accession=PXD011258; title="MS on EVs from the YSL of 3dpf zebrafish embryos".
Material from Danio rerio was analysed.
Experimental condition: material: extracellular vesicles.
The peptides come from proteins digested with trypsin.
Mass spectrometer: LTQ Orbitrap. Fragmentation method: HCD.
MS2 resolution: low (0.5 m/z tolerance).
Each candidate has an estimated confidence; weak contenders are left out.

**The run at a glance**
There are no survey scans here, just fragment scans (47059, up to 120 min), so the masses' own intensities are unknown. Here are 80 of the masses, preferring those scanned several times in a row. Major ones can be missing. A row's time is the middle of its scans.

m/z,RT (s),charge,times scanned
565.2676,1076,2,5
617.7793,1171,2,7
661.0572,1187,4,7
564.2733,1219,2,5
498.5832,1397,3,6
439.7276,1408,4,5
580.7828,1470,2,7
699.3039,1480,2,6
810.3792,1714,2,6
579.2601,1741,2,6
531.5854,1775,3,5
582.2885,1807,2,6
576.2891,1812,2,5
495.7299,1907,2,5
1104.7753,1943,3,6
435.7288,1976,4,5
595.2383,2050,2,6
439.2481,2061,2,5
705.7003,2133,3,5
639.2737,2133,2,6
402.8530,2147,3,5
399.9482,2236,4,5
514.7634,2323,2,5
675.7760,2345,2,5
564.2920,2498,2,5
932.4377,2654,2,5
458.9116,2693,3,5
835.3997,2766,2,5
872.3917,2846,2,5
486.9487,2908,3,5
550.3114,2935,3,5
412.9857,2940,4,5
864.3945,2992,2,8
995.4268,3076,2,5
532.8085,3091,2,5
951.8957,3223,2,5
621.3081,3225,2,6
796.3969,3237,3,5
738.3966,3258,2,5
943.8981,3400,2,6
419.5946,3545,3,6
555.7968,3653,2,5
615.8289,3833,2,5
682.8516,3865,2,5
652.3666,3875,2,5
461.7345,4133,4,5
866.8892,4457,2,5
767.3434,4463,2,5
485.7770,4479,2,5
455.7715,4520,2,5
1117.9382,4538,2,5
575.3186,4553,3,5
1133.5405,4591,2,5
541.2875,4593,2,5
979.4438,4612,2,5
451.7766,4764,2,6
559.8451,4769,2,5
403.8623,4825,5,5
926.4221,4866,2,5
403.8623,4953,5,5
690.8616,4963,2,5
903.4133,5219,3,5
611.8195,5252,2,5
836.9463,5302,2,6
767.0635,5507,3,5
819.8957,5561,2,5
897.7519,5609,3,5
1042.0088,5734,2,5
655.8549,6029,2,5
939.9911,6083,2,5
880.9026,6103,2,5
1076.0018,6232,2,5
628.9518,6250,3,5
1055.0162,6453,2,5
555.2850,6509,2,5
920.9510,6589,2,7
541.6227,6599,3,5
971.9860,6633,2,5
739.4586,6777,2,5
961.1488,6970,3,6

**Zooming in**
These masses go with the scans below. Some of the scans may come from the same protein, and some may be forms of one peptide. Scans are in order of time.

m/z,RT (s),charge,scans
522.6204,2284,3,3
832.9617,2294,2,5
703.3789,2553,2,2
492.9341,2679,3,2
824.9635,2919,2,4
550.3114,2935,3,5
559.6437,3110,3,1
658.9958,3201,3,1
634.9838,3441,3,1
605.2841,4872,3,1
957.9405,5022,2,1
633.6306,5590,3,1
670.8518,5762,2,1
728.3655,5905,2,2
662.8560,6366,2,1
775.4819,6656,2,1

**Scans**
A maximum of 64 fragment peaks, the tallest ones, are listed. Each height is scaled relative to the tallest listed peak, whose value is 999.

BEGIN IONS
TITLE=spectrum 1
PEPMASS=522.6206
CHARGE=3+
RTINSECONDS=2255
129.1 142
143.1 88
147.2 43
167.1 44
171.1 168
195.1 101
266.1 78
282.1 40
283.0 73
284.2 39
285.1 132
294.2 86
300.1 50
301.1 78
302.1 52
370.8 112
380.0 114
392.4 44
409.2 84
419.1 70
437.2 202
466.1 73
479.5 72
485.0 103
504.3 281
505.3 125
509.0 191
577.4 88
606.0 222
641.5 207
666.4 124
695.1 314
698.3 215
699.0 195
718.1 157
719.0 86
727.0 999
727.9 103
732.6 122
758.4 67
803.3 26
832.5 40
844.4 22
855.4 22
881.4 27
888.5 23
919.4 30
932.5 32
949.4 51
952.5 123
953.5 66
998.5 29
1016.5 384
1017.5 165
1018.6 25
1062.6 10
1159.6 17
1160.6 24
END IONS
Fragment assignments: y1+ +K 147.2, y2+ +M[Oxidation] 294.2, y4+ +PI 504.3, y7+ +SLK 832.5, y8+ +S 919.4, y9+ +P 1016.5, y9++ 509.0, y10++ +H 577.4, y11++ +G 606.0, y12++ +A 641.5, y13++ +N 698.3, y13+++ 466.1, y14++ +G 727.0, y14+++ 485.0, b2+ +LG 171.1, b3+ +N 285.1, b11+ 1062.6, b12+ +P 1159.6, y1-H2O+ 129.1, y9-H2O+ 998.5, y14-H2O++ 718.1, b9-H2O+ 803.3, a2+ or b3++ 143.1, y4+ isotope 505.3, y9+ isotope 1017.5
Peptide matches: {"LGNAGHPSSLKPIM[Oxidation]K": "confident, 98%"}

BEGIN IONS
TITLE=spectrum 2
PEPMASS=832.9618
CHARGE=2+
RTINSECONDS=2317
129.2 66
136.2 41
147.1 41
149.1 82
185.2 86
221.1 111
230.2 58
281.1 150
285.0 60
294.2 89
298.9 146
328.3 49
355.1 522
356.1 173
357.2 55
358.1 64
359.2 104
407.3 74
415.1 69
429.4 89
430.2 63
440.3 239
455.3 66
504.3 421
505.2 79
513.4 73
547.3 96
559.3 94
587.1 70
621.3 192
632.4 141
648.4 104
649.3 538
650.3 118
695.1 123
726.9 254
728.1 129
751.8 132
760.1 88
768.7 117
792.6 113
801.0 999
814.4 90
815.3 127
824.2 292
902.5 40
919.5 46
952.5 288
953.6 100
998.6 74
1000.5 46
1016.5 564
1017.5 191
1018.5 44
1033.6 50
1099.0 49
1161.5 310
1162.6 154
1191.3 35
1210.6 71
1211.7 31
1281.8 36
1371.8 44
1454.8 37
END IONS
Compared with scan 1, this peptide measures about 99.07 Da heavier. The peaks in common include that scan's y1+, y2+, y4+, y8+, y9+ and y14++. Moved by the same mass: that scan's b11+ to 1161.5 (b12+ here).
Fragment assignments: y1+ +K 147.1, y2+ +M[Oxidation] 294.2, y3+ +I 407.3, y4+ +P 504.3, y5+ +K 632.4, y8+ +SSL 919.5, y9+ +P 1016.5, y11+ +GH 1210.6, y12+ +A 1281.8, y14++ +GN 726.9, b5+ 455.3, b7+ +GH 649.3, b11+ 1033.6, b12+ +K 1161.5, b14+ +PI 1371.8, b15++ +M[Oxidation] 760.1, y7-H2O+ 814.4, y9-H2O+ 998.6, b9-H2O+ 815.3, a2+ 185.2, p-H2O++ 824.2, y4+ isotope 505.2, b7+ isotope 650.3, y9+ isotope 1017.5, b12+ isotope 1162.6, y11+ isotope 1211.7
Peptide matches: {"VLGNAGHPSSLKPIM[Oxidation]K": "confident, 99%"}

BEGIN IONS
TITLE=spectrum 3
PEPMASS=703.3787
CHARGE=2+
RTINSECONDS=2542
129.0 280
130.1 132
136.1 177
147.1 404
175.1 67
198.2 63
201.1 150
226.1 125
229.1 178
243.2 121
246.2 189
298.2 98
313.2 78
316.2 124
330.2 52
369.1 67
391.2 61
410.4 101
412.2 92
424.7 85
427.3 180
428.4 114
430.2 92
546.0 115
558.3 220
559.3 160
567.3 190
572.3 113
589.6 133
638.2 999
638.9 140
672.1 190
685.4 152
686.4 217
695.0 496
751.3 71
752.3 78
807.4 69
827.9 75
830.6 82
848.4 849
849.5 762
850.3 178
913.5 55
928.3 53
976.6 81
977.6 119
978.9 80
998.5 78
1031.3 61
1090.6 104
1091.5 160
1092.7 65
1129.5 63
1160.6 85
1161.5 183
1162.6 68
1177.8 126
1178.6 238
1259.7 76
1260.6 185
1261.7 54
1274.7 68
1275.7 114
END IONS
Fragment assignments: y1+ +K 147.1, y2+ +V 246.2, y5+ +SAY 567.3, y6+ +A 638.2, y8+ +PL 848.4, y8++ 424.7, y9+ +K 976.6, y10+ +N 1090.6, y10++ 546.0, y11+ +S 1177.8, y12+ +P 1274.7, b3+ +MPS 316.2, b4+ +N 430.2, b5+ +K 558.3, b12+ 1259.7, y1-H2O+ 129.0, y3-H2O+ 391.2, b3-H2O+ 298.2, b4-H2O+ 412.2, a2+ 201.1, b2+ or y2-NH3+ 229.1, b11+ or y11-NH3+ 1160.6, Y immonium 136.1
Peptide matches: {"MPSNKPLASAYVK": "confident, 99%"}

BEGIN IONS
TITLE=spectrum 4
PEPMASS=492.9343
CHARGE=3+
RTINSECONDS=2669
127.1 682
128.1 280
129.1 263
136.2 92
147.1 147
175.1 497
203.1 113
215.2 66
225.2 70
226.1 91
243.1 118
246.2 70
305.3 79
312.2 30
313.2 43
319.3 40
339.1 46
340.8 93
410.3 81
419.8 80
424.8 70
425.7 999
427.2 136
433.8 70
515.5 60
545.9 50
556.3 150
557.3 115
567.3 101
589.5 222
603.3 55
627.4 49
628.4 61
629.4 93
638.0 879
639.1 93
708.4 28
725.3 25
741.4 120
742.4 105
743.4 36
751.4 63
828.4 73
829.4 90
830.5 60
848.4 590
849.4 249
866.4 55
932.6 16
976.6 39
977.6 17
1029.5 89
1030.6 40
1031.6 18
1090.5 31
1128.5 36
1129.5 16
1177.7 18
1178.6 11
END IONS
Against scan 3, this peptide measures about 71.04 Da heavier. Shared peaks include that scan's y2+, y5+, y8+, y8++, y9+, y10+, y10++ and y11+. Moved by the same mass: scan 3's b5+ to 629.4 (b6+ here).
Fragment assignments: y1+ +K 147.1, y2+ +V 246.2, y5+ +SAY 567.3, y7+ +LA 751.4, y8+ +P 848.4, y8++ 424.8, y9+ +K 976.6, y10+ +N 1090.5, y10++ 545.9, y11+ +S 1177.7, y11++ 589.5, y12++ +P 638.0, y12+++ 425.7, b2+ +AM 203.1, b6+ 629.4, b7-H2O+ 708.4, a2+ 175.1, Y immonium 136.2, y8+ isotope 849.4, y9+ isotope 977.6, y11+ isotope 1178.6
Peptide matches: {"AMPSNKPLASAYVK": "confident, 99%"}

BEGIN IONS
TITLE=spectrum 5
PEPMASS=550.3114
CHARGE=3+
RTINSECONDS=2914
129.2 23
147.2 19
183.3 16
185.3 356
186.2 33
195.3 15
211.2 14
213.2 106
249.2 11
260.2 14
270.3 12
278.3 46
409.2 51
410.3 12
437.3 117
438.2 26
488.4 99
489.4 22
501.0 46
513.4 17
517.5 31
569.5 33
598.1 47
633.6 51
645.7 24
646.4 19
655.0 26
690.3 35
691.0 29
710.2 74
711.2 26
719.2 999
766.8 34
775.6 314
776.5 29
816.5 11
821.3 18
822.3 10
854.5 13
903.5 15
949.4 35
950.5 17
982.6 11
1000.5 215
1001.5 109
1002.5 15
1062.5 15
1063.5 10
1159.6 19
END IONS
Against scan 2, the neutral mass is about 16.00 Da lighter. Moved by the same mass, divided by the ion's charge: scan 2's y2+ to 278.3, y4+ to 488.4, y9+ to 1000.5, y14++ to 719.2.
Fragment assignments: y2+ +MK 278.3, y4+ +PI 488.4, y9+ 1000.5, y9++ 501.0, y10++ +H 569.5, y11++ +G 598.1, y12++ +A 633.6, y13++ +N 690.3, y14++ +G 719.2, y15++ +L 775.6, b2+ +VL 213.2, y1-H2O+ 129.2, b5-H2O+ 437.3, a2+ 185.3, y4+ isotope 489.4, y9+ isotope 1001.5
Peptide matches: {"VLGNAGHPSSLKPIMK": "confident, 99%"}

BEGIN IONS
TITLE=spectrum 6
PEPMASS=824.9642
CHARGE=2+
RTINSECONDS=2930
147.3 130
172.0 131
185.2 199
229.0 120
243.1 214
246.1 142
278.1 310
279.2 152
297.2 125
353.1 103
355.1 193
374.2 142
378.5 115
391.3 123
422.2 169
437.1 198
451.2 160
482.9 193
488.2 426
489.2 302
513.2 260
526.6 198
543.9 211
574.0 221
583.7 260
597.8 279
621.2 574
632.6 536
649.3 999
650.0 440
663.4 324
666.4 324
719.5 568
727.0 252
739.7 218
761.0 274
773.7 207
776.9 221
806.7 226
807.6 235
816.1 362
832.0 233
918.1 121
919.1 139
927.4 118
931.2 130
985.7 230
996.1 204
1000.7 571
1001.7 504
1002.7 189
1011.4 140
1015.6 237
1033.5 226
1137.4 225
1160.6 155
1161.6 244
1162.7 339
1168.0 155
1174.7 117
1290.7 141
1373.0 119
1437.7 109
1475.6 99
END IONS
The same neutral mass as scan 5, in a different charge state and at about the same time. Recurring here: scan 5's y2+, y4+, y9+ and y11++.
Fragment assignments: y2+ +MK 278.1, y3+ +I 391.3, y4+ +P 488.2, y9+ 1000.7, y11++ +GH 597.8, b7+ 649.3, b11+ 1033.5, b12+ +K 1161.6, y3-NH3+ 374.2, a2+ 185.2, p-H2O++ 816.1
Peptide matches: {"VLGNAGHPSSLKPIMK": "confident, 99%"}

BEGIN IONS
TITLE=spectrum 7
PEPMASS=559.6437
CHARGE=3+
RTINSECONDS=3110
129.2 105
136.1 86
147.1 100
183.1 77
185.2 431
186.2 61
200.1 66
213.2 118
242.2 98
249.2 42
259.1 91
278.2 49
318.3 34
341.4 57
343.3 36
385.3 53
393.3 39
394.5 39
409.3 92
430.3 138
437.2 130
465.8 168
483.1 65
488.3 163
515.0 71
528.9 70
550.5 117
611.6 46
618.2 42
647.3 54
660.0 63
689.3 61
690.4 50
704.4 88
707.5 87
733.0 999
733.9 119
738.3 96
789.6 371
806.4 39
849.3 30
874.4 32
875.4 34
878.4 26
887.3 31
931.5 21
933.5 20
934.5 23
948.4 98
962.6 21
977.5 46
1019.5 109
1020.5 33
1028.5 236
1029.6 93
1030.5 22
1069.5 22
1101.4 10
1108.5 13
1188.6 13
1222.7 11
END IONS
Fragment assignments: y1+ +K 147.1, y2+ +M 278.2, y4+ +PI 488.3, y9+ 1028.5, y9++ 515.0, y11+ +GH 1222.7, y12++ +A 647.3, y13++ +N 704.4, y14++ +G 733.0, y15++ +L 789.6, b2+ +VL 213.2, b10+ 948.4, y1-H2O+ 129.2, b5-H2O+ 437.2, b10-H2O++ 465.8, a2+ 185.2, a3+ 242.2, y9+ isotope 1029.6
Peptide matches: {"VLGNAGHPS[Formyl]SLKPIMK": "possible, 45%", "VLGNAGHPSS[Formyl]LKPIMK": "possible, 45%"}

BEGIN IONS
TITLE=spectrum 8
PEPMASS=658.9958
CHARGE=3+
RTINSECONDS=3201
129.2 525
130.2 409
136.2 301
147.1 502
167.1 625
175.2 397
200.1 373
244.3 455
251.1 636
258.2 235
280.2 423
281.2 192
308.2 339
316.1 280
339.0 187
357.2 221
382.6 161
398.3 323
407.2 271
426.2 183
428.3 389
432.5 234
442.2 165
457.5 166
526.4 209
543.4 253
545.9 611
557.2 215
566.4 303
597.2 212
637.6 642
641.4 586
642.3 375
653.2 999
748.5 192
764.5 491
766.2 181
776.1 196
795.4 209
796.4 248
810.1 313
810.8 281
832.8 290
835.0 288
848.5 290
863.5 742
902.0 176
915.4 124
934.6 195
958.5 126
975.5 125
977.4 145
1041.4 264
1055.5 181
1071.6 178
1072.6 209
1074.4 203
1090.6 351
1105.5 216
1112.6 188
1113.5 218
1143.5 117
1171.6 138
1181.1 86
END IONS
Fragment assignments: y1+ +K 147.1, y3+ +PL 357.2, y4+ +A 428.3, y5+ +D 543.4, y7+ +HD 795.4, y7++ 398.3, y9+ +M[Oxidation]V 1041.4, y10+ +A 1112.6, b2+ +H[Carbamidomethyl]L 308.2, b3+ +V 407.2, b6+ +ENN 764.5, b7+ +V 863.5, b7++ 432.5, b8+ +A 934.6, b14++ 810.1, b16++ +PL 915.4, y1-H2O+ 129.2, y5-NH3+ 526.4, y6-NH3+ 641.4, a1+ 167.1, a2+ 280.2, p-H2O+++ 653.2
Peptide matches: {"H[Carbamidomethyl]LVENNVAM[Oxidation]VHDDAPLK": "unlikely, 35%", "[Carbamidomethyl]-HLVENNVAM[Oxidation]VHDDAPLK": "unlikely, 15%", "HLVE[Carbamidomethyl]NNVAM[Oxidation]VHDDAPLK": "unlikely, 5%"}

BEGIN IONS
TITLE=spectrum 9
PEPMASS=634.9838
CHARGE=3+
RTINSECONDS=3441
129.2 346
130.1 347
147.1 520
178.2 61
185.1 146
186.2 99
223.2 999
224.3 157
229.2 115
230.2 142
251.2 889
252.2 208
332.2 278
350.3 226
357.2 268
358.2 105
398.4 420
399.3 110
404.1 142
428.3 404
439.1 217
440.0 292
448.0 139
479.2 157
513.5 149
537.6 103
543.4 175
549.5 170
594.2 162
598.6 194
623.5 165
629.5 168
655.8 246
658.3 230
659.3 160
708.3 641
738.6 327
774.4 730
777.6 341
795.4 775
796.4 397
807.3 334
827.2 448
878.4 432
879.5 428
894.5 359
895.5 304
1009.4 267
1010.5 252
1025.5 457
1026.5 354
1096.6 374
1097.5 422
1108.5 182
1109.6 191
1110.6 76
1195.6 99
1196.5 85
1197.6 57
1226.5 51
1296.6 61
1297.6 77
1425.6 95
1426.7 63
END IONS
Fragment assignments: y1+ +K 147.1, y3+ +PL 357.2, y4+ +A 428.3, y5+ +D 543.4, y6+ +D 658.3, y7+ +H 795.4, y7++ 398.4, y8+ +V 894.5, y8++ 448.0, y9+ +M 1025.5, y9++ 513.5, y10+ +A 1096.6, y11+ +V 1195.6, y11++ 598.6, y14++ +EN[Deamidated]N 777.6, y15++ +V 827.2, b2+ +HL 251.2, b3+ +V 350.3, b4+ +E 479.2, b5+ +N[Deamidated] 594.2, b6+ +N 708.3, b7+ +V 807.3, b7++ 404.1, b8+ +A 878.4, b8++ 440.0, b9+ +M 1009.4, b10+ +V 1108.5, b11++ +H 623.5, b13++ +DD 738.6, y1-H2O+ 129.2, y1-NH3+ 130.1, b3-H2O+ 332.2, a2+ 223.2, y7+ isotope 796.4, y9+ isotope 1026.5, y11+ isotope 1196.5
Peptide matches: {"HLVEN[Deamidated]NVAMVHDDAPLK": "likely, 65%", "HLVENN[Deamidated]VAMVHDDAPLK": "unlikely, 35%"}

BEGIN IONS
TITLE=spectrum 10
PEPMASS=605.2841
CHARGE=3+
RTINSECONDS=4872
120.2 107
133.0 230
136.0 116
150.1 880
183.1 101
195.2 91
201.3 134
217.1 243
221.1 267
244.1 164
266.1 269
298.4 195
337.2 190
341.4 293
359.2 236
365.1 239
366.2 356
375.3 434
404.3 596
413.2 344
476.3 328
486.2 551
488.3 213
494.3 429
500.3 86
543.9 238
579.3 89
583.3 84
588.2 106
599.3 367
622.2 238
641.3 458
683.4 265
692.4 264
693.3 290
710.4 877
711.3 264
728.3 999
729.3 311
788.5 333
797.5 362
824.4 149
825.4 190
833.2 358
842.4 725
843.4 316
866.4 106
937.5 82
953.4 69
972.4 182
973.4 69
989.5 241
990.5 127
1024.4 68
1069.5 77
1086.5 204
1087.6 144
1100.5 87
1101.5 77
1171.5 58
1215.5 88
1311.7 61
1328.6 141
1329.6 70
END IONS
Fragment assignments: y1+ +M 150.1, y2+ +A 221.1, y5+ +HGA 486.2, y6+ +I 599.3, y8+ +NE 842.4, y9+ +F 989.5, b3+ +EVH 366.2, b4+ +Q 494.3, b5+ +F 641.3, b7+ +SP 825.4, b7++ 413.2, b10+ +FNE 1215.5, b11+ +I 1328.6, b14++ +HGA 797.5, b15++ +A 833.2, b4-H2O+ 476.3, b11-NH3+ 1311.7, b14-H2O++ 788.5, y10++ or b9++ 543.9, b6-H2O+ or y7-H2O+ 710.4, y7+ or b6+ 728.3, b8+ or y9-NH3+ 972.4, y10+ or b9+ 1086.5, y8+ isotope 843.4, y9+ isotope 990.5, b11+ isotope 1329.6
Peptide matches: {"EVHQFSPFNEIHGAAM": "confident, 99%"}

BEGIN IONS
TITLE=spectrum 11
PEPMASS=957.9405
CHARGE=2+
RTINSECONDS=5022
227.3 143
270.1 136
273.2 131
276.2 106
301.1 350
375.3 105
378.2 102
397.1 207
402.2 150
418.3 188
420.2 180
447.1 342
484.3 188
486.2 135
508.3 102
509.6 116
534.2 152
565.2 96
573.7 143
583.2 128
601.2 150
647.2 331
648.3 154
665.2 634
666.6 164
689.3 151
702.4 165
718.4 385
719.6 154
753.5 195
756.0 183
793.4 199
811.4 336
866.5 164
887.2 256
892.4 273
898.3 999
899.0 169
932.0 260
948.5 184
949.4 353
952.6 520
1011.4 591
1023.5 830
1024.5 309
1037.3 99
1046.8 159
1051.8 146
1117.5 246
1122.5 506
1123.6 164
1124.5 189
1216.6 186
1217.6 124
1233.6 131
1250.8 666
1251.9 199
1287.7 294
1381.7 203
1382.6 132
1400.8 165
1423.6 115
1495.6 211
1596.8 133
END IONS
Fragment assignments: y3+ +HIK 397.1, y4+ +S 484.3, y6+ +AY 718.4, y8+ +SF 952.6, y9+ +A 1023.5, y10+ +V 1122.5, y11+ +Q 1250.8, y12+ +M 1381.7, y13+ +N 1495.6, y14+ +T 1596.8, b3+ +[Acetyl]-M[Oxidation]ET 420.2, b4+ +N 534.2, b5+ +M 665.2, b6+ +Q 793.4, b7+ +V 892.4, y11-NH3+ 1233.6, b2-H2O+ 301.1, b3-H2O+ 402.2, y5+ or b5-H2O+ 647.2, p-H2O++ 949.4, y6+ isotope 719.6, y9+ isotope 1024.5, y10+ isotope 1123.6, y11+ isotope 1251.9, y12+ isotope 1382.6
Peptide matches: {"[Acetyl]-M[Oxidation]ETNMQVASFAYSHIK": "likely, 75%"}

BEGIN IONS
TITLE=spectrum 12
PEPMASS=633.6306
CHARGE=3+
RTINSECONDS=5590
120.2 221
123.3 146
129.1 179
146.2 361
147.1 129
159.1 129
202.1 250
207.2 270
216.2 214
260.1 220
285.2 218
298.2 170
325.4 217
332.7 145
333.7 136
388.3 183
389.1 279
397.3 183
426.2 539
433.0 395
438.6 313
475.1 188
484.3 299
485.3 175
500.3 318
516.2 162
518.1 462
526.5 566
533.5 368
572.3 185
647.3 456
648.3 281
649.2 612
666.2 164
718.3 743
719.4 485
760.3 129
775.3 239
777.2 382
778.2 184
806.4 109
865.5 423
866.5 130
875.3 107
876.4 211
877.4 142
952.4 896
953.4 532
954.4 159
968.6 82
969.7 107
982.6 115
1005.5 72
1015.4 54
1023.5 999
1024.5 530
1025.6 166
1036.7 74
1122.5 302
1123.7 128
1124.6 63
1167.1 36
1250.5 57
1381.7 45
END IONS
Fragment assignments: y1+ +K 147.1, y2+ +I 260.1, y3+ +H 397.3, y4+ +S 484.3, y5+ +Y 647.3, y6+ +A 718.3, y7+ +F 865.5, y8+ +S 952.4, y9+ +A 1023.5, y10+ +V 1122.5, y11+ +Q 1250.5, y12+ +M 1381.7, b4+ 518.1, b5+ +M 649.2, b6+ +Q 777.2, b6++ 389.1, b7+ +V 876.4, b7++ 438.6, y1-H2O+ 129.1, y9-H2O+ 1005.5, b6-NH3+ 760.3, a1+ 146.2, b6+ isotope 778.2, y7+ isotope 866.5, b7+ isotope 877.4, y8+ isotope 953.4, y9+ isotope 1024.5, y10+ isotope 1123.7
Peptide matches: {"[Acetyl]-METNMQVASFAYSHIK": "likely, 80%"}

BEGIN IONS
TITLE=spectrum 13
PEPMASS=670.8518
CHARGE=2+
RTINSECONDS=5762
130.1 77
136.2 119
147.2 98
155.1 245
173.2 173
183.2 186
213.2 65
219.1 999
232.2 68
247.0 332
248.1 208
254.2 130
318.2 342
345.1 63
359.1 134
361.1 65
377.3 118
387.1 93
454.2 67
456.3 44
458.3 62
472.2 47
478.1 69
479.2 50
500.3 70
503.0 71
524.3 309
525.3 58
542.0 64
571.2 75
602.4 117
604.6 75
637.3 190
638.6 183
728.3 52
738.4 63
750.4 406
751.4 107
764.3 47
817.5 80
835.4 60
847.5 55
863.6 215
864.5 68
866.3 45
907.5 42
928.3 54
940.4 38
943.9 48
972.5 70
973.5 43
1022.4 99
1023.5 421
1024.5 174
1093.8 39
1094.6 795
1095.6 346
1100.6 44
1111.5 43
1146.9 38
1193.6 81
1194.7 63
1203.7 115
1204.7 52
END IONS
Fragment assignments: y1+ +K 147.2, y2+ +T 248.1, y3+ +E 377.3, y4+ +F 524.3, y5+ +L 637.3, y6+ +L 750.4, y7+ +I 863.6, y8+ +C[Carbamidomethyl] 1023.5, y9+ +A 1094.6, y10+ +V 1193.6, b2+ +M[Oxidation]V 247.0, b3+ +A 318.2, b4+ +C[Carbamidomethyl] 478.1, b7+ +ILL 817.5, y1-NH3+ 130.1, y3-H2O+ 359.1, a2+ 219.1, y4+ isotope 525.3, y6+ isotope 751.4, y7+ isotope 864.5, y8+ isotope 1024.5, y9+ isotope 1095.6
Peptide matches: {"M[Oxidation]VAC[Carbamidomethyl]ILLFETK": "confident, 99%"}

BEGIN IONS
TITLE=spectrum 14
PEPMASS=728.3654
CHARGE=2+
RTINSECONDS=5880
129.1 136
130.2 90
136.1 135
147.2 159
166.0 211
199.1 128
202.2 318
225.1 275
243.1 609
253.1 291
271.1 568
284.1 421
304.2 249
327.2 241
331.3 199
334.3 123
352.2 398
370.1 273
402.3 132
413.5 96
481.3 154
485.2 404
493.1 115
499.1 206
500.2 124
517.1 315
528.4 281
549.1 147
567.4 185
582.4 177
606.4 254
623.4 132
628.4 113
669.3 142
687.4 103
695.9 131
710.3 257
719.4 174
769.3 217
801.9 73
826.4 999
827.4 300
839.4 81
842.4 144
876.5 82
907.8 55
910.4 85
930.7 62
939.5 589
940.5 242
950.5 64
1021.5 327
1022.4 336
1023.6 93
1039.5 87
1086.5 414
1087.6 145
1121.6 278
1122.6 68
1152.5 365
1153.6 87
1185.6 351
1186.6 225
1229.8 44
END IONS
Fragment assignments: -
Peptide matches: none found

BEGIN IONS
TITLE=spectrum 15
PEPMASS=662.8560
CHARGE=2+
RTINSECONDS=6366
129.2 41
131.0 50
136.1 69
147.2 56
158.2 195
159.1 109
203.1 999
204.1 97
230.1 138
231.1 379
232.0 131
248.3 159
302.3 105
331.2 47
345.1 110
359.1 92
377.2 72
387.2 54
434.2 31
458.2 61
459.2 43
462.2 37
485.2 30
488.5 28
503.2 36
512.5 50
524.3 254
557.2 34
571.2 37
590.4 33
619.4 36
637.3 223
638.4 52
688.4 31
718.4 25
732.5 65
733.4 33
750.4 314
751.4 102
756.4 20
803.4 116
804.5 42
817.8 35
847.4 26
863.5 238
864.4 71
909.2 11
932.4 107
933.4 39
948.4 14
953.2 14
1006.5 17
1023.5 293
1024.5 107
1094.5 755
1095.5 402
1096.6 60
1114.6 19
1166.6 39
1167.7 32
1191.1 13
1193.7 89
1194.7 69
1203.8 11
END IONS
Compared with scan 13, the neutral mass is about 15.99 Da lighter. The peaks in common include that scan's y3+, y4+, y5+, y6+, y7+, y8+, y9+ and y10+. Shifted by that mass: scan 13's b2+ to 231.1, b3+ to 302.3, b4+ to 462.2.
Fragment assignments: y1+ +K 147.2, y2+ +T 248.3, y3+ +E 377.2, y4+ +F 524.3, y5+ +L 637.3, y6+ +L 750.4, y7+ +I 863.5, y8+ +C[Carbamidomethyl] 1023.5, y8++ 512.5, y9+ +A 1094.5, y10+ +V 1193.7, b2+ +MV 231.1, b3+ +A 302.3, b4+ +C[Carbamidomethyl] 462.2, b6+ +IL 688.4, y2-H2O+ 230.1, y3-H2O+ 359.1, y5-H2O+ 619.4, y6-H2O+ 732.5, y8-NH3+ 1006.5, y8-H2O++ 503.2, b5-H2O+ 557.2, a2+ 203.1, a4+ 434.2, y5+ isotope 638.4, y6+ isotope 751.4, y7+ isotope 864.4, y8+ isotope 1024.5, y9+ isotope 1095.5, y10+ isotope 1194.7
Peptide matches: {"MVAC[Carbamidomethyl]ILLFETK": "confident, 99%"}

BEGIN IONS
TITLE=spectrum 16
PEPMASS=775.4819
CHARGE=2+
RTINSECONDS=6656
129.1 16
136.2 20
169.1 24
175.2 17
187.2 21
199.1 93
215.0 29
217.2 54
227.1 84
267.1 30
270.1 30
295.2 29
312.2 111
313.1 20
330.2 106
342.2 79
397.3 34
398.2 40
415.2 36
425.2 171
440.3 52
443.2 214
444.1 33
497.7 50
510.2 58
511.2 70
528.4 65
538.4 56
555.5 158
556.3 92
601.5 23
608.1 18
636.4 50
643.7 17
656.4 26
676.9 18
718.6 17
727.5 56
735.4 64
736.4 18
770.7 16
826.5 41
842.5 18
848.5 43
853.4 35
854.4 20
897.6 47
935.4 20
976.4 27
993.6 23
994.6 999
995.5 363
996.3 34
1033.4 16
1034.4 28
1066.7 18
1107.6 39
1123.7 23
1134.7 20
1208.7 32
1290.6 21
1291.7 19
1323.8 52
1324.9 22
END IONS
Fragment assignments: y5+ 555.5, y6+ +T 656.4, y7+ +A 727.5, y8+ +V 826.5, y9+ +A 897.6, y10+ +P 994.6, y11+ +L 1107.6, y12+ +T 1208.7, y13+ +D 1323.8, b2+ +LL 227.1, b4+ +DT 443.2, b5+ +L 556.3, y1-H2O+ 129.1, b4-H2O+ 425.2, b6-NH3+ 636.4, a2+ 199.1, a4+ 415.2, a5+ 528.4, b4+ isotope 444.1, y13+ isotope 1324.9
Peptide matches: {"LLDTLPAVATPVVLK": "confident, 99%"}

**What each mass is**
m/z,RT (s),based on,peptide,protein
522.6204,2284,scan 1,LGNAGHPSSLKPIM[Oxidation]K,vtg2
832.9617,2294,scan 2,VLGNAGHPSSLKPIM[Oxidation]K,vtg2
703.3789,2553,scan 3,MPSNKPLASAYVK,vtg2
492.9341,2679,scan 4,AMPSNKPLASAYVK,vtg2
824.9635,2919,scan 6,VLGNAGHPSSLKPIMK,vtg2
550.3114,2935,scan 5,VLGNAGHPSSLKPIMK,vtg2
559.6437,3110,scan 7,VLGNAGHPS[Formyl]SLKPIMK (site uncertain),vtg2
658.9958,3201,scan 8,H[Carbamidomethyl]LVENNVAM[Oxidation]VHDDAPLK (only a guess),"vtg2, if the peptide is right"
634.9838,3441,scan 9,HLVEN[Deamidated]NVAMVHDDAPLK (site uncertain),vtg2
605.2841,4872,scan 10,EVHQFSPFNEIHGAAM,vtg2
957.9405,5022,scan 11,[Acetyl]-M[Oxidation]ETNMQVASFAYSHIK (uncertain),"vtg2, if the peptide is right"
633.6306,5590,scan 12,[Acetyl]-METNMQVASFAYSHIK (uncertain),"vtg2, if the peptide is right"
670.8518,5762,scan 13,M[Oxidation]VAC[Carbamidomethyl]ILLFETK,vtg2
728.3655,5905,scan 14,no label,-
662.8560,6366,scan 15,MVAC[Carbamidomethyl]ILLFETK,vtg2
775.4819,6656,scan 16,LLDTLPAVATPVVLK,vtg2

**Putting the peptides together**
- Scans 1, 2, 3, 4, 5, 6, 7, 9, 10, 13, 15 and 16: 8 peptides of Vitellogenin 2 (vtg2, Q1MTC4). These scans cover residues 240-255, 316-332, 365-379, 483-498, 552-562 and 719-732 of its 1631 residues. Scans 8, 11 and 12 may belong here too.